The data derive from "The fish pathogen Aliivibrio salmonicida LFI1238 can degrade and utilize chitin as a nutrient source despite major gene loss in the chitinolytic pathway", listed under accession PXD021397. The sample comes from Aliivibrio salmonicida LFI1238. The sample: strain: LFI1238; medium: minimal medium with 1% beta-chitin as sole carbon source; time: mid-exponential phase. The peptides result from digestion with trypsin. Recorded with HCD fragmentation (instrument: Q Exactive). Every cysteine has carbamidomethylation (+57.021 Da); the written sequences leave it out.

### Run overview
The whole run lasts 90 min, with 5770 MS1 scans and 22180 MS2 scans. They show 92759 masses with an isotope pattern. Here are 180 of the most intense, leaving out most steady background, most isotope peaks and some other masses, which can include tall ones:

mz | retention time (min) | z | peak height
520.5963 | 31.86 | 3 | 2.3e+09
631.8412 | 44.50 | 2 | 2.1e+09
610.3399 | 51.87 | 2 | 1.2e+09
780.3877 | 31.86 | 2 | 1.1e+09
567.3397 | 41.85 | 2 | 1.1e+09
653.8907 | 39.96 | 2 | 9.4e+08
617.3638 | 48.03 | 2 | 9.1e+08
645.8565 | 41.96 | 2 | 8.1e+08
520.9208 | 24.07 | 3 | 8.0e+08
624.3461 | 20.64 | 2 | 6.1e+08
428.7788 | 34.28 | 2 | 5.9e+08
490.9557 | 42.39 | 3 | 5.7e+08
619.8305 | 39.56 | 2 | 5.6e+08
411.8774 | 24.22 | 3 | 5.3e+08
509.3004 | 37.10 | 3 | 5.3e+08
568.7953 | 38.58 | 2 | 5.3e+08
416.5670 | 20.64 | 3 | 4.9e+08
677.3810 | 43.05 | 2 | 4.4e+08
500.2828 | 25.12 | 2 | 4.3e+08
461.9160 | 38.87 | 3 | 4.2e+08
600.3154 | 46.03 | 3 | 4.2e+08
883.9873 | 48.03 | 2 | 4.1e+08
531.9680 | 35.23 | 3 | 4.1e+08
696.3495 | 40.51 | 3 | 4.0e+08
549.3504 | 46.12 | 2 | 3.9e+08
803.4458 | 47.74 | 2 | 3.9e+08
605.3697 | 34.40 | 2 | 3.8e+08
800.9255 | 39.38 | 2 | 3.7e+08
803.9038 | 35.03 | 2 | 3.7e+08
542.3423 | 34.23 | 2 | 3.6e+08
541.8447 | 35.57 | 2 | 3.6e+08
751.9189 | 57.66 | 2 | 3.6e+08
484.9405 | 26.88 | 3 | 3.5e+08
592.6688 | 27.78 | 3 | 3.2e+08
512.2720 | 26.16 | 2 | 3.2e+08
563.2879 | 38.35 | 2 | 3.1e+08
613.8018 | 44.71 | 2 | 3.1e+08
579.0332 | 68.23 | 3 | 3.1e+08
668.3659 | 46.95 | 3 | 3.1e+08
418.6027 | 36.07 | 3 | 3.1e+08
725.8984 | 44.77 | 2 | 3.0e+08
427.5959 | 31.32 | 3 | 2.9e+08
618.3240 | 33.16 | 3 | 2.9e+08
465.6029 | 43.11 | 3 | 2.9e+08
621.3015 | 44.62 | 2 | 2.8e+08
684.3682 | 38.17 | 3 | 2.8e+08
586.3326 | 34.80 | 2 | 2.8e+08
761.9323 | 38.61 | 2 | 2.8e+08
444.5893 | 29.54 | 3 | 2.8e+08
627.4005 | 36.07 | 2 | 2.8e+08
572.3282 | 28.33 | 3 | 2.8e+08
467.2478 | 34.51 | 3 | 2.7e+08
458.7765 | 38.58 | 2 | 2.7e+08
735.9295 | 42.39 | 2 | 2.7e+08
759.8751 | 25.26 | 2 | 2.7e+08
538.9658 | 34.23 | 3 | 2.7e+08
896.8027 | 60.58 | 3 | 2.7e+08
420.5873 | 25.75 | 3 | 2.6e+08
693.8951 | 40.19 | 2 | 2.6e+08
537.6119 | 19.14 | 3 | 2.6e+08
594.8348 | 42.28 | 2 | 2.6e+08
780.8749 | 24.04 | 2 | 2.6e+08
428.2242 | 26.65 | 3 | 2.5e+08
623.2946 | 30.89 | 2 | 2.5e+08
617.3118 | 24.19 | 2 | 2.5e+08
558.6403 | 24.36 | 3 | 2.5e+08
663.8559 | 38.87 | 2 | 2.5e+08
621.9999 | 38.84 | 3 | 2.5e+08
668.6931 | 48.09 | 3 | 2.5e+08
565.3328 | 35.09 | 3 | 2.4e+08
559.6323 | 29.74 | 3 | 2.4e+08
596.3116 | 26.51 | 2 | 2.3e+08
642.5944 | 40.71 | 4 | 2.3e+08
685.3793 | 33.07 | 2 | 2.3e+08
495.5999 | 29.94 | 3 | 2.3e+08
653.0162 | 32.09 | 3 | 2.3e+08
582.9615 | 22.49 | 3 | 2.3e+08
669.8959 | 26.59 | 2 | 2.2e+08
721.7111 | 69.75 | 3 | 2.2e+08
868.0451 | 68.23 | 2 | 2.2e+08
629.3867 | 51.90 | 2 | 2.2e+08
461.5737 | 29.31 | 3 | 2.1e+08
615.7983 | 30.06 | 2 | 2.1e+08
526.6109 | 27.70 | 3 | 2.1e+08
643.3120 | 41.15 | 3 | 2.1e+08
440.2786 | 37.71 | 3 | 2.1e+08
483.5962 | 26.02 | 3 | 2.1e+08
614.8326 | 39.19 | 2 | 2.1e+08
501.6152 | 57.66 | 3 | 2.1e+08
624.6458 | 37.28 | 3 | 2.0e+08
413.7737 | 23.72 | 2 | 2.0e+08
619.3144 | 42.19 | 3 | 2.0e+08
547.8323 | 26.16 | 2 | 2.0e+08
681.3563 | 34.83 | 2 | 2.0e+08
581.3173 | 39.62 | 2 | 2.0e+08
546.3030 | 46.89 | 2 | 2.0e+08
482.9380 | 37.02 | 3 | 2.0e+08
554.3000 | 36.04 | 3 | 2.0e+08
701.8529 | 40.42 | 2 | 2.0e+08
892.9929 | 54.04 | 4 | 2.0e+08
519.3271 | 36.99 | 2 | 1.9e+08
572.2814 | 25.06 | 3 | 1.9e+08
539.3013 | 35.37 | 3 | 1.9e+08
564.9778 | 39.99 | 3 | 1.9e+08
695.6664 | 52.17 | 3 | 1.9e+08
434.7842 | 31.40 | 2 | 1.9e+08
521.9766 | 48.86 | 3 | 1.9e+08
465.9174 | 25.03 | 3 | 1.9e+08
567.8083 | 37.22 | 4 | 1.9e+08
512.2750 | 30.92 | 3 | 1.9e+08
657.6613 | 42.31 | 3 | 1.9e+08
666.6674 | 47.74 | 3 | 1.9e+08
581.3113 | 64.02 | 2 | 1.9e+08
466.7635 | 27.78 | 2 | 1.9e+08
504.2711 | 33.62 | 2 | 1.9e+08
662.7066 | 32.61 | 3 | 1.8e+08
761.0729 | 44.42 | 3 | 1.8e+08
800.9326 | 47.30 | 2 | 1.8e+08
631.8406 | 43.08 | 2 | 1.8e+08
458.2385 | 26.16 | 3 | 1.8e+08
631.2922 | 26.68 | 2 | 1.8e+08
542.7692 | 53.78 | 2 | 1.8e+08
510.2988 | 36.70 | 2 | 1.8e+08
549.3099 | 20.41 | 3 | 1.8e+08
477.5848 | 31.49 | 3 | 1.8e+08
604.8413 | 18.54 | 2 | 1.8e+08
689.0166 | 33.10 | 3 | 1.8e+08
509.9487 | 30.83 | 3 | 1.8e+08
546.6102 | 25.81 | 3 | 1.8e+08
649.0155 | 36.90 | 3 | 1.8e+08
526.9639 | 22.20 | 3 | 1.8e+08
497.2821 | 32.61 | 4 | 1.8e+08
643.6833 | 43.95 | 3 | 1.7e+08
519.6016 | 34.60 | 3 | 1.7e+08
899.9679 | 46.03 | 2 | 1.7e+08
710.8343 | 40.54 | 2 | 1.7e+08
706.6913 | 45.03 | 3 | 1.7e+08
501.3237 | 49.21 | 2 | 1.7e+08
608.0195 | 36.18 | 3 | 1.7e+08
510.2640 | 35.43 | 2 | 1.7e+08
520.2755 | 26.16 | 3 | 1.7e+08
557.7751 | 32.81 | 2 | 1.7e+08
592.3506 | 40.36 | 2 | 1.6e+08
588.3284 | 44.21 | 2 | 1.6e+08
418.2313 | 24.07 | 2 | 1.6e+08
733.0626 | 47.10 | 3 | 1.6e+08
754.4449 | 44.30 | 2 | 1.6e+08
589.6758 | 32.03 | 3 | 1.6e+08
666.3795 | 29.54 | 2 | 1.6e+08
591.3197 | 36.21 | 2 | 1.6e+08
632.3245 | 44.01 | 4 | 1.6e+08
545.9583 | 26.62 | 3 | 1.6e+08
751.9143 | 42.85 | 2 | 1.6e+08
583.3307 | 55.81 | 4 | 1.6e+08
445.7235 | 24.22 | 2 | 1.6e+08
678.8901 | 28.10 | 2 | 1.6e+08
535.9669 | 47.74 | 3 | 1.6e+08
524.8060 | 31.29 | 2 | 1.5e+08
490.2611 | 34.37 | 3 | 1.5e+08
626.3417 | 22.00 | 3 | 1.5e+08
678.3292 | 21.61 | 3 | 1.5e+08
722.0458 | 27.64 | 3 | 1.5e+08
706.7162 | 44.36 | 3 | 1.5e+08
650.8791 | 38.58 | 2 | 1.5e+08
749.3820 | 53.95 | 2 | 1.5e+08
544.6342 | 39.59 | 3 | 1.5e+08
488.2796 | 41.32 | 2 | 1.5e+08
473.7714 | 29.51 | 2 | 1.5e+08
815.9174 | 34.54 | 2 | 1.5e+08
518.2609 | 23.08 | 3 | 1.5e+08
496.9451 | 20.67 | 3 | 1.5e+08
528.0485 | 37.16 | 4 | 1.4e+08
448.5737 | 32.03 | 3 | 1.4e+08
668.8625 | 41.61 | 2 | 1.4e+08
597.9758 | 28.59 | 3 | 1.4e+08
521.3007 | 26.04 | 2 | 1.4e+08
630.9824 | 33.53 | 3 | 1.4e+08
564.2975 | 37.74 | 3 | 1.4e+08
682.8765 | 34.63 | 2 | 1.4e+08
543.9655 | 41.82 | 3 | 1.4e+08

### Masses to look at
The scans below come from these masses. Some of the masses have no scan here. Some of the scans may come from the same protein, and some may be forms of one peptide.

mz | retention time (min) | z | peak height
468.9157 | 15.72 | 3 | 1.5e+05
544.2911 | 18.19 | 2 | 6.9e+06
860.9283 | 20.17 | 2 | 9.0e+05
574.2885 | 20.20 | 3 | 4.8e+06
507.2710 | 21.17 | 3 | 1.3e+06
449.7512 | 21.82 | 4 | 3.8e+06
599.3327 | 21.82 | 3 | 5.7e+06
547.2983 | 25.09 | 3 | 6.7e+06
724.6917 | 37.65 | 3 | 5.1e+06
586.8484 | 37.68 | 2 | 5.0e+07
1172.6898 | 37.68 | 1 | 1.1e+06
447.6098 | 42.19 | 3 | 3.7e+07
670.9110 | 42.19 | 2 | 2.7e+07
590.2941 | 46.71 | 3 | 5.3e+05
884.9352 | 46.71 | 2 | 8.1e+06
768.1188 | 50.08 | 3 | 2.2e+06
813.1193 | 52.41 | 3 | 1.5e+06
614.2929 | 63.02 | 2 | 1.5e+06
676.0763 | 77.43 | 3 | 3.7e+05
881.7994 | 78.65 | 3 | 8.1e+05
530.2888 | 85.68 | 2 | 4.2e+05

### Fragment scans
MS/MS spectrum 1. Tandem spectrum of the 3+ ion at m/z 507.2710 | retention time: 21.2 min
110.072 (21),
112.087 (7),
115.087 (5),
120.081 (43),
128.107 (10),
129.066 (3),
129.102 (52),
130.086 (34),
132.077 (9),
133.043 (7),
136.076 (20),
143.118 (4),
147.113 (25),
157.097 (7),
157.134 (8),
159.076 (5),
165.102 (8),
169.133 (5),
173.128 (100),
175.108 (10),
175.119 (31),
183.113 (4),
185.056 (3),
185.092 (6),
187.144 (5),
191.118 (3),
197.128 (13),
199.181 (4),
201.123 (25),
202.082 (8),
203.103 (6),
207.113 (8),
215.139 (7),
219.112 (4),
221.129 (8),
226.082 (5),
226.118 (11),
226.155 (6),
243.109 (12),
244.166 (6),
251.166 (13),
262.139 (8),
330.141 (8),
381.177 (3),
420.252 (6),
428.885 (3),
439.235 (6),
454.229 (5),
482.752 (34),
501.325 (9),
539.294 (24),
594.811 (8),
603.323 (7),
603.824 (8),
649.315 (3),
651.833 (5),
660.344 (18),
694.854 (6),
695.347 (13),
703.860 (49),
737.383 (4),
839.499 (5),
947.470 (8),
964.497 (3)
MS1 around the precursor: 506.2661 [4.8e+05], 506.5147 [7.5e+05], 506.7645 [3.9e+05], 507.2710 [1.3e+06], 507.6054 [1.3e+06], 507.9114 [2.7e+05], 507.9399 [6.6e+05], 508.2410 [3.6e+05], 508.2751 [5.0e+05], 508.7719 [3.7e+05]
Candidate: ISNQISFNDAVRR
Probability correct: 99%
Peak annotations:
110.072 (21) unassigned,
112.087 (7) imm(R-NH3),
115.087 (5) unassigned,
120.081 (43) imm(F),
128.107 (10) unassigned,
129.066 (3) unassigned,
129.102 (52) unassigned,
130.086 (34) unassigned,
132.077 (9) unassigned,
133.043 (7) unassigned,
136.076 (20) unassigned,
143.118 (4) unassigned,
147.113 (25) unassigned,
157.097 (7) unassigned,
157.134 (8) unassigned,
159.076 (5) unassigned,
165.102 (8) unassigned,
169.133 (5) unassigned,
173.128 (100) a2,
175.108 (10) unassigned,
175.119 (31) y1,
183.113 (4) b2-H2O,
185.056 (3) unassigned,
185.092 (6) unassigned,
187.144 (5) unassigned,
191.118 (3) unassigned,
197.128 (13) unassigned,
199.181 (4) unassigned,
201.123 (25) b2,
202.082 (8) int. SN,
203.103 (6) unassigned,
207.113 (8) unassigned,
215.139 (7) unassigned,
219.112 (4) unassigned,
221.129 (8) unassigned,
226.082 (5) unassigned,
226.118 (11) unassigned,
226.155 (6) unassigned,
243.109 (12) int. NQ,
244.166 (6) unassigned,
251.166 (13) y4++,
262.139 (8) unassigned,
330.141 (8) int. SNQ,
381.177 (3) unassigned,
420.252 (6) unassigned,
428.885 (3) unassigned,
439.235 (6) y7++,
454.229 (5) unassigned,
482.752 (34) y8++,
501.325 (9) y4,
539.294 (24) y9++,
594.811 (8) y10-NH3++,
603.323 (7) y10++,
603.824 (8) y10++ M+1,
649.315 (3) unassigned,
651.833 (5) y11-NH3++,
660.344 (18) y11++,
694.854 (6) y12-H2O++,
695.347 (13) y12-NH3++,
703.860 (49) y12++,
737.383 (4) unassigned,
839.499 (5) unassigned,
947.470 (8) y8-NH3,
964.497 (3) y8

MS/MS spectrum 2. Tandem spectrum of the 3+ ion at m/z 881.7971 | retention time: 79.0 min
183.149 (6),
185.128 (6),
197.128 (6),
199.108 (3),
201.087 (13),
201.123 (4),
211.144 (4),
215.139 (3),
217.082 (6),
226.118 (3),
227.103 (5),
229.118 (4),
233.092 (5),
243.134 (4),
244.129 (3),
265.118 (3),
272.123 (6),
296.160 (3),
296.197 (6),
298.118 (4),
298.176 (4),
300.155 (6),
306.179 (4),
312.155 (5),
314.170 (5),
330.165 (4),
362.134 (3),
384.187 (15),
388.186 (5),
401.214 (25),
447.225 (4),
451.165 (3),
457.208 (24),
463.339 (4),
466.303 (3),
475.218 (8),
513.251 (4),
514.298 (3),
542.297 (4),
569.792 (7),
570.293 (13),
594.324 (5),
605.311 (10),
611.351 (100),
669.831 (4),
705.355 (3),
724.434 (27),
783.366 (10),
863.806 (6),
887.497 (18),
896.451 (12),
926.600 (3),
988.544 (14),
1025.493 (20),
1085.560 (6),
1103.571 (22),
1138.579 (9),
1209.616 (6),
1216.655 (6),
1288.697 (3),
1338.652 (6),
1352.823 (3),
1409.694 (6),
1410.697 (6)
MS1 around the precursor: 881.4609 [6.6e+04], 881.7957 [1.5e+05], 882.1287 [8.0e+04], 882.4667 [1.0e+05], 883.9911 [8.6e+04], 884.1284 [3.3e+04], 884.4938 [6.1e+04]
Candidate: QWEDKIIELAEALDTYIPLPER as its M+1 isotope
Probability correct: 90%
Peak annotations:
183.149 (6) int. IP-CO,
185.128 (6) int. LA,
197.128 (6) unassigned,
199.108 (3) int. PE-CO,
201.087 (13) int. AE,
201.123 (4) int. LD-CO,
211.144 (4) int. IP,
215.139 (3) int. IE-CO,
217.082 (6) int. DT,
226.118 (3) unassigned,
227.103 (5) int. PE,
229.118 (4) int. LD,
233.092 (5) unassigned,
243.134 (4) int. IE,
244.129 (3) int. DK,
265.118 (3) int. TY,
272.123 (6) int. AEA,
296.160 (3) int. ELA-H2O,
296.197 (6) unassigned,
298.118 (4) b2-NH3,
298.176 (4) unassigned,
300.155 (6) int. ALD,
306.179 (4) y5++,
312.155 (5) int. LDT-H2O,
314.170 (5) int. ELA,
330.165 (4) int. LDT,
362.134 (3) unassigned,
384.187 (15) y3-NH3,
388.186 (5) unassigned,
401.214 (25) y3,
447.225 (4) unassigned,
451.165 (3) unassigned,
457.208 (24) unassigned,
463.339 (4) unassigned,
466.303 (3) unassigned,
475.218 (8) unassigned,
513.251 (4) b8-NH3++,
514.298 (3) y4,
542.297 (4) unassigned,
569.792 (7) b9-NH3++,
570.293 (13) b9-NH3++ M+1,
594.324 (5) y5-NH3,
605.311 (10) b10-NH3++,
611.351 (100) y5,
669.831 (4) b11-NH3++,
705.355 (3) b12-NH3++,
724.434 (27) y6,
783.366 (10) b6-NH3,
863.806 (6) unassigned,
887.497 (18) y7,
896.451 (12) b7-NH3,
926.600 (3) unassigned,
988.544 (14) y8,
1025.493 (20) b8-NH3,
1085.560 (6) y9-H2O,
1103.571 (22) y9,
1138.579 (9) b9-NH3,
1209.616 (6) b10-NH3,
1216.655 (6) y10,
1288.697 (3) unassigned,
1338.652 (6) b11-NH3,
1352.823 (3) unassigned,
1409.694 (6) b12-NH3,
1410.697 (6) b12-NH3 M+1

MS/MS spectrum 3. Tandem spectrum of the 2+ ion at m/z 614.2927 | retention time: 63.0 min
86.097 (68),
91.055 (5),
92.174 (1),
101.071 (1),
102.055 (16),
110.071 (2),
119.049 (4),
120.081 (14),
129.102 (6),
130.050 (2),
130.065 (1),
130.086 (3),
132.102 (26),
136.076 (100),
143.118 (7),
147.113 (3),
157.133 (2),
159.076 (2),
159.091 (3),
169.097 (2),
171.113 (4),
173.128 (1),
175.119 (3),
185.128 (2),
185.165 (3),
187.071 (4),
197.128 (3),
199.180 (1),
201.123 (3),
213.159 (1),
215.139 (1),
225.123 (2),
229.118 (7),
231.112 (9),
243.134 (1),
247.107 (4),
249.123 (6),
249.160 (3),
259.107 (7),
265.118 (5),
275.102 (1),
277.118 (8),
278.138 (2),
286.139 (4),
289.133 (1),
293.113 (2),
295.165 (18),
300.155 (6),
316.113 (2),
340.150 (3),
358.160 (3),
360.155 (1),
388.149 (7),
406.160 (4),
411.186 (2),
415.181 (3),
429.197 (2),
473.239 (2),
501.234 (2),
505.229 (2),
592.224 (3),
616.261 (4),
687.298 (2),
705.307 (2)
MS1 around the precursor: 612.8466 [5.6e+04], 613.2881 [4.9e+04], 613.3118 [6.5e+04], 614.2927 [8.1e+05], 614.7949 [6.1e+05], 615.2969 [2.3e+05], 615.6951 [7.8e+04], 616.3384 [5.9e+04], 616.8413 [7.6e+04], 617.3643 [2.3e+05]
Candidate: EFEIDAVEYI
Probability correct: 99%
Peak annotations:
86.097 (68) imm(L/I),
91.055 (5) unassigned,
92.174 (1) unassigned,
101.071 (1) unassigned,
102.055 (16) a1,
110.071 (2) unassigned,
119.049 (4) unassigned,
120.081 (14) imm(F),
129.102 (6) unassigned,
130.050 (2) unassigned,
130.065 (1) unassigned,
130.086 (3) unassigned,
132.102 (26) y1,
136.076 (100) imm(Y),
143.118 (7) int. AV-CO,
147.113 (3) unassigned,
157.133 (2) unassigned,
159.076 (2) int. DA-CO,
159.091 (3) unassigned,
169.097 (2) unassigned,
171.113 (4) int. AV,
173.128 (1) unassigned,
175.119 (3) unassigned,
185.128 (2) unassigned,
185.165 (3) unassigned,
187.071 (4) int. DA,
197.128 (3) unassigned,
199.180 (1) unassigned,
201.123 (3) int. ID-CO,
213.159 (1) unassigned,
215.139 (1) int. EI-CO,
225.123 (2) int. EI-H2O,
229.118 (7) int. ID,
231.112 (9) unassigned,
243.134 (1) int. EI,
247.107 (4) unassigned,
249.123 (6) a2,
249.160 (3) unassigned,
259.107 (7) b2-H2O,
265.118 (5) int. EY-CO,
275.102 (1) int. EY-H2O,
277.118 (8) b2,
278.138 (2) unassigned,
286.139 (4) int. DAV,
289.133 (1) unassigned,
293.113 (2) int. EY,
295.165 (18) y2,
300.155 (6) int. IDA,
316.113 (2) unassigned,
340.150 (3) int. EID-H2O,
358.160 (3) int. EID,
360.155 (1) unassigned,
388.149 (7) b3-H2O,
406.160 (4) b3,
411.186 (2) unassigned,
415.181 (3) int. DAVE,
429.197 (2) int. EIDA,
473.239 (2) unassigned,
501.234 (2) b4-H2O,
505.229 (2) int. FEID,
592.224 (3) unassigned,
616.261 (4) b5-H2O,
687.298 (2) b6-H2O,
705.307 (2) b6

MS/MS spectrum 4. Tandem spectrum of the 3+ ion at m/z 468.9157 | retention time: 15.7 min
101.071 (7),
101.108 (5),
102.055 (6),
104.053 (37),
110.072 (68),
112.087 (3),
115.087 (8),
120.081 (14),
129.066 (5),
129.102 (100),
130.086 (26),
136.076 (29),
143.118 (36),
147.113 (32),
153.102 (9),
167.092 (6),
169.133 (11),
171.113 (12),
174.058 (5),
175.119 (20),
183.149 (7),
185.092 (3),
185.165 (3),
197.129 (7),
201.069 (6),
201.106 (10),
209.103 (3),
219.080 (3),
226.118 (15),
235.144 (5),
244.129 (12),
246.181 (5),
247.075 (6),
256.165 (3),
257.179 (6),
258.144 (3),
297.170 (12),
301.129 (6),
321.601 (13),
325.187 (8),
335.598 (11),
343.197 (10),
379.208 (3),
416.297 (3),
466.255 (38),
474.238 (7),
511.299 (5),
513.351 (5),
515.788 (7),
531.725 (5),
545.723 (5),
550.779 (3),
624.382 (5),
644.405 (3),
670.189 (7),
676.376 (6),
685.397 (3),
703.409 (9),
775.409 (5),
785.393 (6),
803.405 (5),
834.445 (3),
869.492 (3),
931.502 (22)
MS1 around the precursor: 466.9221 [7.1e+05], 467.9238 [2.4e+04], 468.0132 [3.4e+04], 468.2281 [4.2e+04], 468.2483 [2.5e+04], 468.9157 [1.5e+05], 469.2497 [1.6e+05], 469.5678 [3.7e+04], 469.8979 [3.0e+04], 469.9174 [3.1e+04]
Candidate: MDKVPMTIRGEK
Probability correct: 99%
Peak annotations:
101.071 (7) unassigned,
101.108 (5) imm(K),
102.055 (6) imm(E),
104.053 (37) imm(M),
110.072 (68) unassigned,
112.087 (3) imm(R-NH3),
115.087 (8) unassigned,
120.081 (14) unassigned,
129.066 (5) unassigned,
129.102 (100) y1-H2O,
130.086 (26) y1-NH3,
136.076 (29) unassigned,
143.118 (36) unassigned,
147.113 (32) y1,
153.102 (9) unassigned,
167.092 (6) y3++,
169.133 (11) unassigned,
171.113 (12) unassigned,
174.058 (5) unassigned,
175.119 (20) unassigned,
183.149 (7) unassigned,
185.092 (3) unassigned,
185.165 (3) unassigned,
197.129 (7) unassigned,
201.069 (6) unassigned,
201.106 (10) unassigned,
209.103 (3) unassigned,
219.080 (3) a2,
226.118 (15) unassigned,
235.144 (5) unassigned,
244.129 (12) unassigned,
246.181 (5) unassigned,
247.075 (6) b2,
256.165 (3) unassigned,
257.179 (6) unassigned,
258.144 (3) y2-H2O,
297.170 (12) unassigned,
301.129 (6) unassigned,
321.601 (13) unassigned,
325.187 (8) unassigned,
335.598 (11) unassigned,
343.197 (10) int. DKV,
379.208 (3) unassigned,
416.297 (3) unassigned,
466.255 (38) y8++,
474.238 (7) b4,
511.299 (5) unassigned,
513.351 (5) unassigned,
515.788 (7) y9++,
531.725 (5) unassigned,
545.723 (5) unassigned,
550.779 (3) unassigned,
624.382 (5) unassigned,
644.405 (3) unassigned,
670.189 (7) unassigned,
676.376 (6) unassigned,
685.397 (3) y6-H2O,
703.409 (9) y6,
775.409 (5) unassigned,
785.393 (6) unassigned,
803.405 (5) unassigned,
834.445 (3) y7,
869.492 (3) unassigned,
931.502 (22) y8

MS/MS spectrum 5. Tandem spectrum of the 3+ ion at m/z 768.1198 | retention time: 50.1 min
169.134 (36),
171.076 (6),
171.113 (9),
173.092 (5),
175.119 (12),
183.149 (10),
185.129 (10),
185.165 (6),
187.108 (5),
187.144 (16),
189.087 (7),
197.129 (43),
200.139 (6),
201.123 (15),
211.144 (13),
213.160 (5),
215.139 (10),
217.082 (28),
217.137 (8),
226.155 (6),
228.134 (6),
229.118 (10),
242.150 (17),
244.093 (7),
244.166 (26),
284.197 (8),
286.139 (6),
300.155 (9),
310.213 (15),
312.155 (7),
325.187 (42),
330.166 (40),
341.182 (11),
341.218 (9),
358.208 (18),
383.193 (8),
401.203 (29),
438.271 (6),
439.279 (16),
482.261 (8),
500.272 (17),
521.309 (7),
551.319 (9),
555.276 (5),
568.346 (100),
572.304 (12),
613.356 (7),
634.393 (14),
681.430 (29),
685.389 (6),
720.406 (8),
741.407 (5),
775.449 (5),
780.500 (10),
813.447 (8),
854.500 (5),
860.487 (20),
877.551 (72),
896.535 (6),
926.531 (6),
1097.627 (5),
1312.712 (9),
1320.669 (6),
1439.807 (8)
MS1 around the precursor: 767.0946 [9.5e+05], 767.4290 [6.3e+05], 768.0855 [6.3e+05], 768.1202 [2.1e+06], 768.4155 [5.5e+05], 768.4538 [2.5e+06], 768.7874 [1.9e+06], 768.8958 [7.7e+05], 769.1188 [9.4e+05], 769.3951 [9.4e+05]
Candidate: TDLAVLQIKDTNLPVIPLNPK
Probability correct: 99%
Peak annotations:
169.134 (36) int. PV-CO,
171.076 (6) unassigned,
171.113 (9) int. AV,
173.092 (5) unassigned,
175.119 (12) unassigned,
183.149 (10) int. LP-CO,
185.129 (10) int. LA,
185.165 (6) int. VL-CO,
187.108 (5) unassigned,
187.144 (16) unassigned,
189.087 (7) a2,
197.129 (43) int. PV,
200.139 (6) int. NL-CO,
201.123 (15) int. DL-CO,
211.144 (13) int. LP,
213.160 (5) int. VL,
215.139 (10) unassigned,
217.082 (28) b2,
217.137 (8) unassigned,
226.155 (6) y2-H2O,
228.134 (6) int. NL,
229.118 (10) int. DL,
242.150 (17) int. LQ,
244.093 (7) unassigned,
244.166 (26) y2,
284.197 (8) int. LAV,
286.139 (6) unassigned,
300.155 (9) int. DLA,
310.213 (15) int. LPV,
312.155 (7) b3-H2O,
325.187 (42) int. NLP,
330.166 (40) b3,
341.182 (11) y3-NH3,
341.218 (9) y6++,
358.208 (18) y3,
383.193 (8) b4-H2O,
401.203 (29) b4,
438.271 (6) int. IPLN,
439.279 (16) y8++,
482.261 (8) b5-H2O,
500.272 (17) b5,
521.309 (7) unassigned,
551.319 (9) y5-NH3,
555.276 (5) unassigned,
568.346 (100) y5,
572.304 (12) unassigned,
613.356 (7) b6,
634.393 (14) int. PVIPLN,
681.430 (29) y6,
685.389 (6) unassigned,
720.406 (8) unassigned,
741.407 (5) b7,
775.449 (5) unassigned,
780.500 (10) y7,
813.447 (8) unassigned,
854.500 (5) b8,
860.487 (20) unassigned,
877.551 (72) y8,
896.535 (6) unassigned,
926.531 (6) unassigned,
1097.627 (5) b10,
1312.712 (9) b12,
1320.669 (6) unassigned,
1439.807 (8) unassigned

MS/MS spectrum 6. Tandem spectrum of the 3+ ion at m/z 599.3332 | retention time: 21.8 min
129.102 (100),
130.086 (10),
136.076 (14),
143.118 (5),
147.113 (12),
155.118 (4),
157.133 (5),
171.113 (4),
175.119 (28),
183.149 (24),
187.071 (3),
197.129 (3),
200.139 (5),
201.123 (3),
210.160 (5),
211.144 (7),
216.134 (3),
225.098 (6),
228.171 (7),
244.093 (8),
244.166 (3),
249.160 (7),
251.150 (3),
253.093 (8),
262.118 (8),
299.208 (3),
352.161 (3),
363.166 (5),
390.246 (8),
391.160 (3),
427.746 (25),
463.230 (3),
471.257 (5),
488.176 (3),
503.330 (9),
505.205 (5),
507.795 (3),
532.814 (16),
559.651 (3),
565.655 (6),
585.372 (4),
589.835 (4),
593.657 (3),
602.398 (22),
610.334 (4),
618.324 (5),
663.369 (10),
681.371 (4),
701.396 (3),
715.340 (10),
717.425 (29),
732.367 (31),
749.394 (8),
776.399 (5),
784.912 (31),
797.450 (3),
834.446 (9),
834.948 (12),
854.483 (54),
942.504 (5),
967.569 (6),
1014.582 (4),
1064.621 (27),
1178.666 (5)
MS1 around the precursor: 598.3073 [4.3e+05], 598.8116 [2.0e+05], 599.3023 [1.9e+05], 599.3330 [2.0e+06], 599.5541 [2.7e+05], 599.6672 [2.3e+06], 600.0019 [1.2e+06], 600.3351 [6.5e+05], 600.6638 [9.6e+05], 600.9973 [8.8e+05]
Candidate: KVAGDFNPIHDVISKR
Probability correct: 99%
Peak annotations:
129.102 (100) unassigned,
130.086 (10) unassigned,
136.076 (14) unassigned,
143.118 (5) int. VA-CO,
147.113 (12) unassigned,
155.118 (4) unassigned,
157.133 (5) unassigned,
171.113 (4) int. VA,
175.119 (28) y1,
183.149 (24) unassigned,
187.071 (3) unassigned,
197.129 (3) unassigned,
200.139 (5) unassigned,
201.123 (3) int. IS,
210.160 (5) b2-H2O,
211.144 (7) b2-NH3,
216.134 (3) int. SK,
225.098 (6) int. HD-CO,
228.171 (7) b2,
244.093 (8) int. AGD,
244.166 (3) unassigned,
249.160 (7) unassigned,
251.150 (3) int. IH,
253.093 (8) int. HD,
262.118 (8) int. FN,
299.208 (3) b3,
352.161 (3) int. HDV,
363.166 (5) unassigned,
390.246 (8) y3,
391.160 (3) int. AGDF,
427.746 (25) y7++,
463.230 (3) int. PIHD,
471.257 (5) b5,
488.176 (3) unassigned,
503.330 (9) y4,
505.205 (5) unassigned,
507.795 (3) unassigned,
532.814 (16) y9++,
559.651 (3) unassigned,
565.655 (6) unassigned,
585.372 (4) y5-NH3,
589.835 (4) y10++,
593.657 (3) precursor-NH3+++,
602.398 (22) y5,
610.334 (4) unassigned,
618.324 (5) b6,
663.369 (10) y11++,
681.371 (4) unassigned,
701.396 (3) unassigned,
715.340 (10) b7-NH3,
717.425 (29) y6,
732.367 (31) b7,
749.394 (8) y13++,
776.399 (5) y14-NH3++,
784.912 (31) y14++,
797.450 (3) unassigned,
834.446 (9) y15++,
834.948 (12) y15++ M+1,
854.483 (54) y7,
942.504 (5) b9,
967.569 (6) y8,
1014.582 (4) unassigned,
1064.621 (27) y9,
1178.666 (5) y10

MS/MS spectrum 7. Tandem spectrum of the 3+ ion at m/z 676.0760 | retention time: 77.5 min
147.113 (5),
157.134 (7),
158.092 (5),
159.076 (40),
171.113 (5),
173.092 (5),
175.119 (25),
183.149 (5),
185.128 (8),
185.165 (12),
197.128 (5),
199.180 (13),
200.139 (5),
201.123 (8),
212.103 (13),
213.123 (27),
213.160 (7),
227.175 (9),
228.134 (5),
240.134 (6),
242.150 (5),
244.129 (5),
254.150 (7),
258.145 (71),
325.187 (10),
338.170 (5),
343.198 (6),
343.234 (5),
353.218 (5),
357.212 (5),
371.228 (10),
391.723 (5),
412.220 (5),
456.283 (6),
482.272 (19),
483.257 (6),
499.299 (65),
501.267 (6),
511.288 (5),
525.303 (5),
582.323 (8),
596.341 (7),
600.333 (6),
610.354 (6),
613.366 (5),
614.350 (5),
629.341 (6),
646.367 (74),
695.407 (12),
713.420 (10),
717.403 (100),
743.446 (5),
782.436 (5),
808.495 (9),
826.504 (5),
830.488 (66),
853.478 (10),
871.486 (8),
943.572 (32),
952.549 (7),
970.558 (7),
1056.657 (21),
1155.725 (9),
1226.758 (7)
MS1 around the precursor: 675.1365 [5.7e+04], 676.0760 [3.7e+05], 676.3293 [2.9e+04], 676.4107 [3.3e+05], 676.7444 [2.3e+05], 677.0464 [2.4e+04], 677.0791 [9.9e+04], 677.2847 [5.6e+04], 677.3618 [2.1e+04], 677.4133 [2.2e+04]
Candidate: SAVIGTVTAAVLLLAFPNLR
Probability correct: 99%
Peak annotations:
147.113 (5) unassigned,
157.134 (7) int. LA-CO,
158.092 (5) y1-NH3,
159.076 (40) b2,
171.113 (5) int. AV,
173.092 (5) int. TA,
175.119 (25) y1,
183.149 (5) unassigned,
185.128 (8) int. LA,
185.165 (12) int. VI-CO,
197.128 (5) unassigned,
199.180 (13) int. LL-CO,
200.139 (5) int. NL-CO,
201.123 (8) int. TV,
212.103 (13) int. PN,
213.123 (27) unassigned,
213.160 (7) int. VI,
227.175 (9) int. LL,
228.134 (5) int. NL,
240.134 (6) b3-H2O,
242.150 (5) int. AAV,
244.129 (5) int. TAA,
254.150 (7) unassigned,
258.145 (71) b3,
325.187 (10) int. PNL,
338.170 (5) unassigned,
343.198 (6) int. VTAA,
343.234 (5) a4,
353.218 (5) b4-H2O,
357.212 (5) unassigned,
371.228 (10) b4,
391.723 (5) unassigned,
412.220 (5) unassigned,
456.283 (6) unassigned,
482.272 (19) y4-NH3,
483.257 (6) unassigned,
499.299 (65) y4,
501.267 (6) unassigned,
511.288 (5) b6-H2O,
525.303 (5) unassigned,
582.323 (8) unassigned,
596.341 (7) unassigned,
600.333 (6) unassigned,
610.354 (6) b7-H2O,
613.366 (5) unassigned,
614.350 (5) unassigned,
629.341 (6) y5-NH3,
646.367 (74) y5,
695.407 (12) unassigned,
713.420 (10) unassigned,
717.403 (100) y6,
743.446 (5) unassigned,
782.436 (5) b9-H2O,
808.495 (9) unassigned,
826.504 (5) unassigned,
830.488 (66) y7,
853.478 (10) b10-H2O,
871.486 (8) b10,
943.572 (32) y8,
952.549 (7) b11-H2O,
970.558 (7) b11,
1056.657 (21) y9,
1155.725 (9) y10,
1226.758 (7) y11

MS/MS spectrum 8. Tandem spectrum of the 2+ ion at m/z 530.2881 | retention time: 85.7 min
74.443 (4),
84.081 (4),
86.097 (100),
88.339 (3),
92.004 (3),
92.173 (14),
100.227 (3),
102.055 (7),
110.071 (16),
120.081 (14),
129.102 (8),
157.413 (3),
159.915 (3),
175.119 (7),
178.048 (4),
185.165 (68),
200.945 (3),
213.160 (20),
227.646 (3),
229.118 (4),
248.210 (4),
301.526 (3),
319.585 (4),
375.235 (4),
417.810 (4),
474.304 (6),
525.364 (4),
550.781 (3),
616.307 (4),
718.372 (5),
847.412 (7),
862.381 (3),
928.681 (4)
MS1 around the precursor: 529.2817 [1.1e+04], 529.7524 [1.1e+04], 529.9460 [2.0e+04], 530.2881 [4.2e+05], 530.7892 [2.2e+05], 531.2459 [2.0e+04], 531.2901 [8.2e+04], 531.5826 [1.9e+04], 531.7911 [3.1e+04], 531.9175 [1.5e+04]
Candidate: LVEDEVSIR
Probability correct: 99%
Peak annotations:
74.443 (4) unassigned,
84.081 (4) unassigned,
86.097 (100) imm(L/I),
88.339 (3) unassigned,
92.004 (3) unassigned,
92.173 (14) unassigned,
100.227 (3) unassigned,
102.055 (7) imm(E),
110.071 (16) unassigned,
120.081 (14) unassigned,
129.102 (8) unassigned,
157.413 (3) unassigned,
159.915 (3) unassigned,
175.119 (7) y1,
178.048 (4) unassigned,
185.165 (68) a2,
200.945 (3) unassigned,
213.160 (20) b2,
227.646 (3) unassigned,
229.118 (4) int. VE,
248.210 (4) unassigned,
301.526 (3) unassigned,
319.585 (4) unassigned,
375.235 (4) y3,
417.810 (4) unassigned,
474.304 (6) y4,
525.364 (4) unassigned,
550.781 (3) unassigned,
616.307 (4) unassigned,
718.372 (5) y6,
847.412 (7) y7,
862.381 (3) unassigned,
928.681 (4) unassigned

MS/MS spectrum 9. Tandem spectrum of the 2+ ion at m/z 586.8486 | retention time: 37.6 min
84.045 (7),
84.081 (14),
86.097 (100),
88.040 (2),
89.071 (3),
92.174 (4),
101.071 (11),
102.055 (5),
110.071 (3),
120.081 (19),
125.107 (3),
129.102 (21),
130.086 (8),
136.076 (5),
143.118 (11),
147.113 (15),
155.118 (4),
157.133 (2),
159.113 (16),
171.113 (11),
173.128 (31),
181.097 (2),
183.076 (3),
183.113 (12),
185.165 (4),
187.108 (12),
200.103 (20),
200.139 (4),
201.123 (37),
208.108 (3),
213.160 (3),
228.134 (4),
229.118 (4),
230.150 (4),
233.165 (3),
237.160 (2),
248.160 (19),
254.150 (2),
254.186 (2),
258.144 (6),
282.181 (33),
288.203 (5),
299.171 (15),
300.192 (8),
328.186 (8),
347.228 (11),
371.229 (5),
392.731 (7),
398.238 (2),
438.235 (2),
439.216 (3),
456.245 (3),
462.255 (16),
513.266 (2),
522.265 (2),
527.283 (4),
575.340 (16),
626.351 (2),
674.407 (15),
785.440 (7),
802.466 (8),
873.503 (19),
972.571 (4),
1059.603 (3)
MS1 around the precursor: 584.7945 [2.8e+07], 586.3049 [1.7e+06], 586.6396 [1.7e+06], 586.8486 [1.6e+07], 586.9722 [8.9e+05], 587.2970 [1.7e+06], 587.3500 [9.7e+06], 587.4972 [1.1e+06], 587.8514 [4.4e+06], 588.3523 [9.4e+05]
Candidate: LSVAQVIDVTK
Probability correct: 99%
Peak annotations:
84.045 (7) imm(Q-NH3),
84.081 (14) imm(K-NH3),
86.097 (100) imm(L/I),
88.040 (2) imm(D),
89.071 (3) unassigned,
92.174 (4) unassigned,
101.071 (11) imm(Q),
102.055 (5) unassigned,
110.071 (3) unassigned,
120.081 (19) unassigned,
125.107 (3) unassigned,
129.102 (21) y1-H2O,
130.086 (8) y1-NH3,
136.076 (5) unassigned,
143.118 (11) int. VA-CO,
147.113 (15) y1,
155.118 (4) unassigned,
157.133 (2) unassigned,
159.113 (16) int. SV-CO,
171.113 (11) int. VA,
173.128 (31) a2,
181.097 (2) unassigned,
183.076 (3) unassigned,
183.113 (12) b2-H2O,
185.165 (4) int. VI-CO,
187.108 (12) int. SV,
200.103 (20) int. AQ,
200.139 (4) int. QV-CO,
201.123 (37) b2,
208.108 (3) unassigned,
213.160 (3) int. VI,
228.134 (4) int. QV,
229.118 (4) int. ID,
230.150 (4) y2-H2O,
233.165 (3) unassigned,
237.160 (2) unassigned,
248.160 (19) y2,
254.150 (2) unassigned,
254.186 (2) unassigned,
258.144 (6) int. SVA,
282.181 (33) b3-H2O,
288.203 (5) unassigned,
299.171 (15) int. VAQ,
300.192 (8) b3,
328.186 (8) int. VID,
347.228 (11) y3,
371.229 (5) b4,
392.731 (7) y7-H2O++,
398.238 (2) int. VAQV,
438.235 (2) unassigned,
439.216 (3) unassigned,
456.245 (3) int. QVID,
462.255 (16) y4,
513.266 (2) unassigned,
522.265 (2) unassigned,
527.283 (4) unassigned,
575.340 (16) y5,
626.351 (2) unassigned,
674.407 (15) y6,
785.440 (7) y7-NH3,
802.466 (8) y7,
873.503 (19) y8,
972.571 (4) y9,
1059.603 (3) y10

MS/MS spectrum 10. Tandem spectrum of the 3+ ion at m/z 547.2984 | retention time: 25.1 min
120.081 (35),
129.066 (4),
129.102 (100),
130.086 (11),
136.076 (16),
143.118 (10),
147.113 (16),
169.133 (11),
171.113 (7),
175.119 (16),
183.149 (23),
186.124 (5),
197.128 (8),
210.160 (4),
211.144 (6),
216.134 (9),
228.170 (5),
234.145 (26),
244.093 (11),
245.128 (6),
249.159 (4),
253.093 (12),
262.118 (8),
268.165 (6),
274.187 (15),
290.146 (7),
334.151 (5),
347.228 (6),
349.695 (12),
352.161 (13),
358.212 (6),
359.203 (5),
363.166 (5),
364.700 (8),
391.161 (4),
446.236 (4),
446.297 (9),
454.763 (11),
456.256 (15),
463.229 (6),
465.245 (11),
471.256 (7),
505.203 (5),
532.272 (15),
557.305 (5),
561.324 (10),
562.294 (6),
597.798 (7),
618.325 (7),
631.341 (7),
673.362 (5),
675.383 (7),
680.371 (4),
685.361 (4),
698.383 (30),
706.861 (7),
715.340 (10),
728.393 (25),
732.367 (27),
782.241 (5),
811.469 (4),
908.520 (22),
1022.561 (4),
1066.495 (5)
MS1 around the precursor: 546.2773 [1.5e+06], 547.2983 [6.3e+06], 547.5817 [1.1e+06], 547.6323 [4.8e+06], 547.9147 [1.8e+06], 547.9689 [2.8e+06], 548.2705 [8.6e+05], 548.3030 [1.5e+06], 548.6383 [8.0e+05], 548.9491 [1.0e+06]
Relative to scan 6, the neutral mass is about 156.10 Da lighter. Recurring here: scan 6's b2, b5, b6 and b7. Shifted by that mass: scan 6's y3 to 234.15 (y2 here), y4 to 347.23 (y3 here), y5 to 446.30 (y4 here), y6 to 561.32 (y5 here), y7 to 698.38 (y6 here).
Candidate: KVAGDFNPIHDVISK
Probability correct: 99%
Peak annotations:
120.081 (35) imm(F),
129.066 (4) unassigned,
129.102 (100) y1-H2O,
130.086 (11) y1-NH3,
136.076 (16) unassigned,
143.118 (10) unassigned,
147.113 (16) y1,
169.133 (11) unassigned,
171.113 (7) unassigned,
175.119 (16) unassigned,
183.149 (23) unassigned,
186.124 (5) unassigned,
197.128 (8) unassigned,
210.160 (4) b2-H2O,
211.144 (6) b2-NH3,
216.134 (9) y2-H2O,
228.170 (5) b2,
234.145 (26) y2,
244.093 (11) int. AGD,
245.128 (6) unassigned,
249.159 (4) unassigned,
253.093 (12) unassigned,
262.118 (8) unassigned,
268.165 (6) unassigned,
274.187 (15) unassigned,
290.146 (7) unassigned,
334.151 (5) unassigned,
347.228 (6) y3,
349.695 (12) y6++,
352.161 (13) int. HDV,
358.212 (6) unassigned,
359.203 (5) unassigned,
363.166 (5) unassigned,
364.700 (8) unassigned,
391.161 (4) int. AGDF,
446.236 (4) unassigned,
446.297 (9) y4,
454.763 (11) y8++,
456.256 (15) unassigned,
463.229 (6) int. PIHD,
465.245 (11) int. IHDV,
471.256 (7) b5,
505.203 (5) unassigned,
532.272 (15) unassigned,
557.305 (5) unassigned,
561.324 (10) y5,
562.294 (6) int. PIHDV,
597.798 (7) b11++,
618.325 (7) b6,
631.341 (7) unassigned,
673.362 (5) unassigned,
675.383 (7) int. PIHDVI,
680.371 (4) y6-H2O,
685.361 (4) unassigned,
698.383 (30) y6,
706.861 (7) y13++,
715.340 (10) b7-NH3,
728.393 (25) unassigned,
732.367 (27) b7,
782.241 (5) unassigned,
811.469 (4) y7,
908.520 (22) y8,
1022.561 (4) y9,
1066.495 (5) unassigned

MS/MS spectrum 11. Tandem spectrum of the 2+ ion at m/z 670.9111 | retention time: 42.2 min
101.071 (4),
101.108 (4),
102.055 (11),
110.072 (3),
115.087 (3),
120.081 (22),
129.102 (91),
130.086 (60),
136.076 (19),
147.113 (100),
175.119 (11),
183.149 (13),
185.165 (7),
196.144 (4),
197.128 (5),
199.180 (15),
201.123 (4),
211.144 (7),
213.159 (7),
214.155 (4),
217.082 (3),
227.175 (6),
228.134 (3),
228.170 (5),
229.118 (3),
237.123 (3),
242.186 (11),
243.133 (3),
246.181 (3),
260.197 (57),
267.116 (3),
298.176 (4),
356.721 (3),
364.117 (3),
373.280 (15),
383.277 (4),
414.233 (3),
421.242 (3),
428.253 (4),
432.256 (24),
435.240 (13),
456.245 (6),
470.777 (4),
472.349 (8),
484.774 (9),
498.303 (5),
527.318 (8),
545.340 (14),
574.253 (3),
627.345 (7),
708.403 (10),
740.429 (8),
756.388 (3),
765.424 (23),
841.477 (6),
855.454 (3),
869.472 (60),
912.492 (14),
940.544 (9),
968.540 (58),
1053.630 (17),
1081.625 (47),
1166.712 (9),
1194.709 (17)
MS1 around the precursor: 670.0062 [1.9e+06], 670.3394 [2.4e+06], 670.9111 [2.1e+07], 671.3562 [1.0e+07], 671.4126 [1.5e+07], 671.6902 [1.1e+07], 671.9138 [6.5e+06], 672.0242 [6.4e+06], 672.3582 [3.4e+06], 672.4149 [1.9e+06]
Candidate: LLRDELEVLLK
Probability correct: 99%
Peak annotations:
101.071 (4) unassigned,
101.108 (4) imm(K),
102.055 (11) imm(E),
110.072 (3) unassigned,
115.087 (3) unassigned,
120.081 (22) unassigned,
129.102 (91) y1-H2O,
130.086 (60) y1-NH3,
136.076 (19) unassigned,
147.113 (100) y1,
175.119 (11) unassigned,
183.149 (13) unassigned,
185.165 (7) int. VL-CO,
196.144 (4) unassigned,
197.128 (5) unassigned,
199.180 (15) a2,
201.123 (4) int. EV-CO,
211.144 (7) unassigned,
213.159 (7) int. VL,
214.155 (4) unassigned,
217.082 (3) unassigned,
227.175 (6) b2,
228.134 (3) unassigned,
228.170 (5) unassigned,
229.118 (3) int. EV,
237.123 (3) unassigned,
242.186 (11) y2-H2O,
243.133 (3) int. EL,
246.181 (3) unassigned,
260.197 (57) y2,
267.116 (3) unassigned,
298.176 (4) unassigned,
356.721 (3) unassigned,
364.117 (3) unassigned,
373.280 (15) y3,
383.277 (4) b3,
414.233 (3) unassigned,
421.242 (3) unassigned,
428.253 (4) unassigned,
432.256 (24) unassigned,
435.240 (13) b7++,
456.245 (6) unassigned,
470.777 (4) unassigned,
472.349 (8) y4,
484.774 (9) b8++,
498.303 (5) b4,
527.318 (8) unassigned,
545.340 (14) unassigned,
574.253 (3) unassigned,
627.345 (7) b5,
708.403 (10) unassigned,
740.429 (8) b6,
756.388 (3) unassigned,
765.424 (23) unassigned,
841.477 (6) a7,
855.454 (3) unassigned,
869.472 (60) b7,
912.492 (14) unassigned,
940.544 (9) a8,
968.540 (58) b8,
1053.630 (17) a9,
1081.625 (47) b9,
1166.712 (9) a10,
1194.709 (17) b10
Likely also present: VKADIPLSEM[Oxidation]FGYIGSLR [z=3] - 175.12: y1, 228.17: b2, 414.23: b4, 432.26: y4, 527.32: b5, 545.34: y5, 708.40: y6, 765.42: y7, 912.49: y8

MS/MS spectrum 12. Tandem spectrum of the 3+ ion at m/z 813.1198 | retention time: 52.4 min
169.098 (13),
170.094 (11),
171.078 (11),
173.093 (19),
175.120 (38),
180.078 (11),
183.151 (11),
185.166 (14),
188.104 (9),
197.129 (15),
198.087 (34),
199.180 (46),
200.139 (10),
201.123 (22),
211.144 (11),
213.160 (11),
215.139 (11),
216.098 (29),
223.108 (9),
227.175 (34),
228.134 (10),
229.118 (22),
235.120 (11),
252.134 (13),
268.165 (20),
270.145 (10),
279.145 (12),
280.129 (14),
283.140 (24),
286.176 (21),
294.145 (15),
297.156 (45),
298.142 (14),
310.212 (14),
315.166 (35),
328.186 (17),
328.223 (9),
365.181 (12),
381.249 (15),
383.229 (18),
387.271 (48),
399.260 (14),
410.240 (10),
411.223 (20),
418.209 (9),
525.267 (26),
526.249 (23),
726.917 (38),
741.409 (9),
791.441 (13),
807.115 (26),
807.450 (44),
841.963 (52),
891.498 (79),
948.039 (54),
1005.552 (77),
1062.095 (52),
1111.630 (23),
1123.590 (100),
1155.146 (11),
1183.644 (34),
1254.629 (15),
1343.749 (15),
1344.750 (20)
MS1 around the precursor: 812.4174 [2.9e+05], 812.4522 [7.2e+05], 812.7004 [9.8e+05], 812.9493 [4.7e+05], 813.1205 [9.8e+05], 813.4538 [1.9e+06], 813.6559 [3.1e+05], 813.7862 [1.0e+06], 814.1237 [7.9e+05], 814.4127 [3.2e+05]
Candidate: QSVIDIVTELRPGTNVNVDVIR
Probability correct: 99%
Peak annotations:
169.098 (13) unassigned,
170.094 (11) unassigned,
171.078 (11) unassigned,
173.093 (19) unassigned,
175.120 (38) y1,
180.078 (11) unassigned,
183.151 (11) unassigned,
185.166 (14) int. VI-CO,
188.104 (9) a2,
197.129 (15) unassigned,
198.087 (34) b2-H2O,
199.180 (46) unassigned,
200.139 (10) unassigned,
201.123 (22) int. VT,
211.144 (11) unassigned,
213.160 (11) int. VI,
215.139 (11) unassigned,
216.098 (29) b2,
223.108 (9) unassigned,
227.175 (34) unassigned,
228.134 (10) unassigned,
229.118 (22) int. ID,
235.120 (11) unassigned,
252.134 (13) unassigned,
268.165 (20) unassigned,
270.145 (10) unassigned,
279.145 (12) unassigned,
280.129 (14) unassigned,
283.140 (24) unassigned,
286.176 (21) unassigned,
294.145 (15) unassigned,
297.156 (45) b3-H2O,
298.142 (14) b3-NH3,
310.212 (14) unassigned,
315.166 (35) b3,
328.186 (17) int. VID,
328.223 (9) unassigned,
365.181 (12) unassigned,
381.249 (15) unassigned,
383.229 (18) unassigned,
387.271 (48) y3,
399.260 (14) unassigned,
410.240 (10) b4-H2O,
411.223 (20) b4-NH3,
418.209 (9) unassigned,
525.267 (26) b5-H2O,
526.249 (23) b5-NH3,
726.917 (38) y13++,
741.409 (9) unassigned,
791.441 (13) y14++,
807.115 (26) precursor-H2O+++,
807.450 (44) precursor-NH3+++,
841.963 (52) y15++,
891.498 (79) y16++,
948.039 (54) y17++,
1005.552 (77) y18++,
1062.095 (52) y19++,
1111.630 (23) y20++,
1123.590 (100) unassigned,
1155.146 (11) y21++,
1183.644 (34) y11,
1254.629 (15) unassigned,
1343.749 (15) unassigned,
1344.750 (20) unassigned

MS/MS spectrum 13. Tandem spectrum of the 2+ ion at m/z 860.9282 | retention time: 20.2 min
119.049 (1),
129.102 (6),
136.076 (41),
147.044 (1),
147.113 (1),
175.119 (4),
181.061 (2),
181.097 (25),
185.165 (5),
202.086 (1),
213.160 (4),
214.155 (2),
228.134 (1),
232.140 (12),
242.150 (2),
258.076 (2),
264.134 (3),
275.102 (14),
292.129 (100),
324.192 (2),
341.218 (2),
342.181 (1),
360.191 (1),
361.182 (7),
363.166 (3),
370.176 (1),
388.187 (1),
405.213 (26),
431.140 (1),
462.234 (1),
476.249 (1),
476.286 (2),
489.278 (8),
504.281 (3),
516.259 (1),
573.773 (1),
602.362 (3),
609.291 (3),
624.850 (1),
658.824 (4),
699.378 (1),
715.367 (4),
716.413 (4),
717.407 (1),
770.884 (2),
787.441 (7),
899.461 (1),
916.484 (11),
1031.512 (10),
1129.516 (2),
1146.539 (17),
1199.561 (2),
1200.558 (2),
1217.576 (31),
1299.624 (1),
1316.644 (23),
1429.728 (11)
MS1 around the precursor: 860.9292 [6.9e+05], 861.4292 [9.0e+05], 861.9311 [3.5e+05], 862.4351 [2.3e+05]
Candidate: YQIVADDEANIKEGR
Probability correct: 99%
Peak annotations:
119.049 (1) unassigned,
129.102 (6) unassigned,
136.076 (41) imm(Y),
147.044 (1) unassigned,
147.113 (1) unassigned,
175.119 (4) y1,
181.061 (2) unassigned,
181.097 (25) unassigned,
185.165 (5) int. IV-CO,
202.086 (1) unassigned,
213.160 (4) int. IV,
214.155 (2) int. QI-CO,
228.134 (1) int. NI,
232.140 (12) y2,
242.150 (2) int. QI,
258.076 (2) unassigned,
264.134 (3) a2,
275.102 (14) b2-NH3,
292.129 (100) b2,
324.192 (2) unassigned,
341.218 (2) int. QIV,
342.181 (1) unassigned,
360.191 (1) unassigned,
361.182 (7) y3,
363.166 (3) unassigned,
370.176 (1) unassigned,
388.187 (1) b3-NH3,
405.213 (26) b3,
431.140 (1) int. ADDE,
462.234 (1) unassigned,
476.249 (1) unassigned,
476.286 (2) a4,
489.278 (8) y4,
504.281 (3) b4,
516.259 (1) y9++,
573.773 (1) y10++,
602.362 (3) y5,
609.291 (3) y11++,
624.850 (1) unassigned,
658.824 (4) y12++,
699.378 (1) y6-NH3,
715.367 (4) y13++,
716.413 (4) unassigned,
717.407 (1) unassigned,
770.884 (2) y14-NH3++,
787.441 (7) y7,
899.461 (1) y8-NH3,
916.484 (11) y8,
1031.512 (10) y9,
1129.516 (2) y10-NH3,
1146.539 (17) y10,
1199.561 (2) y11-H2O,
1200.558 (2) y11-NH3,
1217.576 (31) y11,
1299.624 (1) y12-NH3,
1316.644 (23) y12,
1429.728 (11) y13

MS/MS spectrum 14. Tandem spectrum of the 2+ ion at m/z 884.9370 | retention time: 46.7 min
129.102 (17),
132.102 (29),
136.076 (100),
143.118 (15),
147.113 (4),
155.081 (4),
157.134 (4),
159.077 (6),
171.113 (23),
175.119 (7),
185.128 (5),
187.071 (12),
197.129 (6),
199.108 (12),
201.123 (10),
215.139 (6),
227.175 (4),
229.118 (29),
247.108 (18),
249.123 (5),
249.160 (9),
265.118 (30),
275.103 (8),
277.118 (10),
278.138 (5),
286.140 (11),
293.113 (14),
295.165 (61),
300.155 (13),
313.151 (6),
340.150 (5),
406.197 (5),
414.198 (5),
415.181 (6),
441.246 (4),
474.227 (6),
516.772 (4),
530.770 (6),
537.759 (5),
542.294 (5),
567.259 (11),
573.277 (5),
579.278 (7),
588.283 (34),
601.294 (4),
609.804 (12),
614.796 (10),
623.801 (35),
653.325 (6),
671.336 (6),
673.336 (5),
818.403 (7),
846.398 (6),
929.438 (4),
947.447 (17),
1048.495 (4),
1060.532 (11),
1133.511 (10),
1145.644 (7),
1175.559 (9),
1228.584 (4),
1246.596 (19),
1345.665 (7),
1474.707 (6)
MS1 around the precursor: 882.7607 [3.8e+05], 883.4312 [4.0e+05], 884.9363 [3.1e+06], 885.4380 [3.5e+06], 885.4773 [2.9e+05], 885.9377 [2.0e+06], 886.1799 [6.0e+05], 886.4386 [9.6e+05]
Relative to scan 3, the neutral mass is about 541.29 Da heavier. The peaks in common include that scan's y1 and y2. Moved by the same mass: that scan's b2 to 818.40 (b8 here), b3 to 947.45 (b9 here), b6 to 1246.60 (b12 here).
Candidate: TPGGTKEFEIDAVEYI
Probability correct: 99%
Peak annotations:
129.102 (17) unassigned,
132.102 (29) y1,
136.076 (100) imm(Y),
143.118 (15) unassigned,
147.113 (4) unassigned,
155.081 (4) int. PG,
157.134 (4) unassigned,
159.077 (6) int. GT,
171.113 (23) a2,
175.119 (7) unassigned,
185.128 (5) unassigned,
187.071 (12) int. DA,
197.129 (6) unassigned,
199.108 (12) b2,
201.123 (10) int. ID-CO,
215.139 (6) unassigned,
227.175 (4) unassigned,
229.118 (29) int. ID,
247.108 (18) unassigned,
249.123 (5) int. EF-CO,
249.160 (9) unassigned,
265.118 (30) int. EY-CO,
275.103 (8) int. EY-H2O,
277.118 (10) int. EF,
278.138 (5) unassigned,
286.140 (11) int. DAV,
293.113 (14) int. EY,
295.165 (61) y2,
300.155 (13) int. IDA,
313.151 (6) b4,
340.150 (5) unassigned,
406.197 (5) y3-H2O,
414.198 (5) b5,
415.181 (6) int. DAVE,
441.246 (4) int. PGGTK,
474.227 (6) b9++,
516.772 (4) unassigned,
530.770 (6) b10++,
537.759 (5) unassigned,
542.294 (5) b6,
567.259 (11) unassigned,
573.277 (5) unassigned,
579.278 (7) b11-H2O++,
588.283 (34) b11++,
601.294 (4) unassigned,
609.804 (12) unassigned,
614.796 (10) b12-H2O++,
623.801 (35) b12++,
653.325 (6) b7-H2O,
671.336 (6) b7,
673.336 (5) b13++,
818.403 (7) b8,
846.398 (6) unassigned,
929.438 (4) b9-H2O,
947.447 (17) b9,
1048.495 (4) unassigned,
1060.532 (11) b10,
1133.511 (10) unassigned,
1145.644 (7) unassigned,
1175.559 (9) b11,
1228.584 (4) b12-H2O,
1246.596 (19) b12,
1345.665 (7) b13,
1474.707 (6) b14

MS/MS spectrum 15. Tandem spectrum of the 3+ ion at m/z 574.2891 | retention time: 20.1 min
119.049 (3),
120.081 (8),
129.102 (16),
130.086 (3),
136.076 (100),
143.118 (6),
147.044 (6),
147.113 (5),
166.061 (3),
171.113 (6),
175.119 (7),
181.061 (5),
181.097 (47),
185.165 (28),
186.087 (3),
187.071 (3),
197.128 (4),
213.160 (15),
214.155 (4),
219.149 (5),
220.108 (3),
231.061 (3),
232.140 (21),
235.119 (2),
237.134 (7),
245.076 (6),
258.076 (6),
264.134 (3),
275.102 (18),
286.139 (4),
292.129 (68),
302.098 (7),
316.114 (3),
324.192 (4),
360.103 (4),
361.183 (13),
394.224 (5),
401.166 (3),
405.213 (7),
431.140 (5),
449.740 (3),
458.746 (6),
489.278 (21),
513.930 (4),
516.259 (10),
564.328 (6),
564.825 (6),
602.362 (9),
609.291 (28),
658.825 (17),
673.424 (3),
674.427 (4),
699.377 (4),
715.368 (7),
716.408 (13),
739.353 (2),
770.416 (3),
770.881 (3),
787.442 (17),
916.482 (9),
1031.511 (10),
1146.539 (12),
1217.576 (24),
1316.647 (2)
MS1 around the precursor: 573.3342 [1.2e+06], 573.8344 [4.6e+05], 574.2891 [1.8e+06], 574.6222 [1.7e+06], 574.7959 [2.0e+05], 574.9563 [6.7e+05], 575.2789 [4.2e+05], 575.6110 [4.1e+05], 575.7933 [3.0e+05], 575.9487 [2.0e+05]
The same neutral mass as scan 13, at another charge and at about the same time. Shared peaks include that scan's y9, y9++, y10, y11, y11++, y12, y12++ and y13++.
Candidate: YQIVADDEANIKEGR
Probability correct: 99%
Peak annotations:
119.049 (3) unassigned,
120.081 (8) unassigned,
129.102 (16) unassigned,
130.086 (3) unassigned,
136.076 (100) imm(Y),
143.118 (6) int. VA-CO,
147.044 (6) unassigned,
147.113 (5) unassigned,
166.061 (3) unassigned,
171.113 (6) int. VA,
175.119 (7) y1,
181.061 (5) unassigned,
181.097 (47) y3++,
185.165 (28) int. IV-CO,
186.087 (3) int. AN,
187.071 (3) int. AD,
197.128 (4) unassigned,
213.160 (15) int. IV,
214.155 (4) unassigned,
219.149 (5) unassigned,
220.108 (3) unassigned,
231.061 (3) int. DD,
232.140 (21) y2,
235.119 (2) unassigned,
237.134 (7) unassigned,
245.076 (6) int. DE,
258.076 (6) unassigned,
264.134 (3) a2,
275.102 (18) b2-NH3,
286.139 (4) int. VAD,
292.129 (68) b2,
302.098 (7) int. ADD,
316.114 (3) int. DEA,
324.192 (4) unassigned,
360.103 (4) int. DDE,
361.183 (13) y3,
394.224 (5) y7++,
401.166 (3) int. VADD,
405.213 (7) b3,
431.140 (5) int. ADDE,
449.740 (3) y8-H2O++,
458.746 (6) y8++,
489.278 (21) y4,
513.930 (4) unassigned,
516.259 (10) y9++,
564.328 (6) unassigned,
564.825 (6) unassigned,
602.362 (9) y5,
609.291 (28) y11++,
658.825 (17) y12++,
673.424 (3) unassigned,
674.427 (4) unassigned,
699.377 (4) y6-NH3,
715.368 (7) y13++,
716.408 (13) y6,
739.353 (2) unassigned,
770.416 (3) y7-NH3,
770.881 (3) y14-NH3++,
787.442 (17) y7,
916.482 (9) y8,
1031.511 (10) y9,
1146.539 (12) y10,
1217.576 (24) y11,
1316.647 (2) y12

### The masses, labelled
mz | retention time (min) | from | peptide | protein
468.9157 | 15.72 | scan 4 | MDKVPMTIRGEK | greA
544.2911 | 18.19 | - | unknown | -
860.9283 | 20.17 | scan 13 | YQIVADDEANIKEGR | greA
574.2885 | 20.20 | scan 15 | YQIVADDEANIKEGR | greA
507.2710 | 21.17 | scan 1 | ISNQISFNDAVRR | Serine endoprotease DegS (B6ELY9)
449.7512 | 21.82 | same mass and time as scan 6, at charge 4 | KVAGDFNPIHDVISKR | DUF3581 domain-containing protein (B6EN40)
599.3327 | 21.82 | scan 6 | KVAGDFNPIHDVISKR | DUF3581 domain-containing protein (B6EN40)
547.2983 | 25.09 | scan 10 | KVAGDFNPIHDVISK | DUF3581 domain-containing protein (B6EN40)
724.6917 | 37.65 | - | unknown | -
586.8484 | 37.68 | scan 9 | LSVAQVIDVTK | greA
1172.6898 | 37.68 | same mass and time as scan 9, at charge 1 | LSVAQVIDVTK | greA
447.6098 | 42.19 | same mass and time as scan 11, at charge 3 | LLRDELEVLLK | greA
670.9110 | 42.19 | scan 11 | LLRDELEVLLK | greA
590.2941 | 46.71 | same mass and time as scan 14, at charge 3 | TPGGTKEFEIDAVEYI | greA
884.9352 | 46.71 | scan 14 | TPGGTKEFEIDAVEYI | greA
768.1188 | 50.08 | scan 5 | TDLAVLQIKDTNLPVIPLNPK | Serine endoprotease DegS (B6ELY9)
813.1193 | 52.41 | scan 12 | QSVIDIVTELRPGTNVNVDVIR | Serine endoprotease DegS (B6ELY9)
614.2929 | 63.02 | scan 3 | EFEIDAVEYI | greA
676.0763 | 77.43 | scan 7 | SAVIGTVTAAVLLLAFPNLR | Serine endoprotease DegS (B6ELY9)
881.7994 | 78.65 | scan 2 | QWEDKIIELAEALDTYIPLPER as its M+1 isotope | tuf
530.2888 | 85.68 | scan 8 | LVEDEVSIR | greA

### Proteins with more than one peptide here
- Scans 1, 5, 7 and 12: 4 peptides of Serine endoprotease DegS (VSAL_I2668, B6ELY9). These scans cover residues 8-27, 43-55, 127-147 and 316-337 of its 354 residues.
- Scans 3, 4, 8, 9, 11, 13, 14 and 15: 7 peptides of Transcription elongation factor GreA (greA, B6END3). These scans cover residues 1-23, 68-78, 104-118 and 133-157 of its 157 residues.
- Scans 6 and 10: 2 peptides of DUF3581 domain-containing protein (VSAL_I1766, B6EN40). These scans cover residues 27-42 of its 235 residues.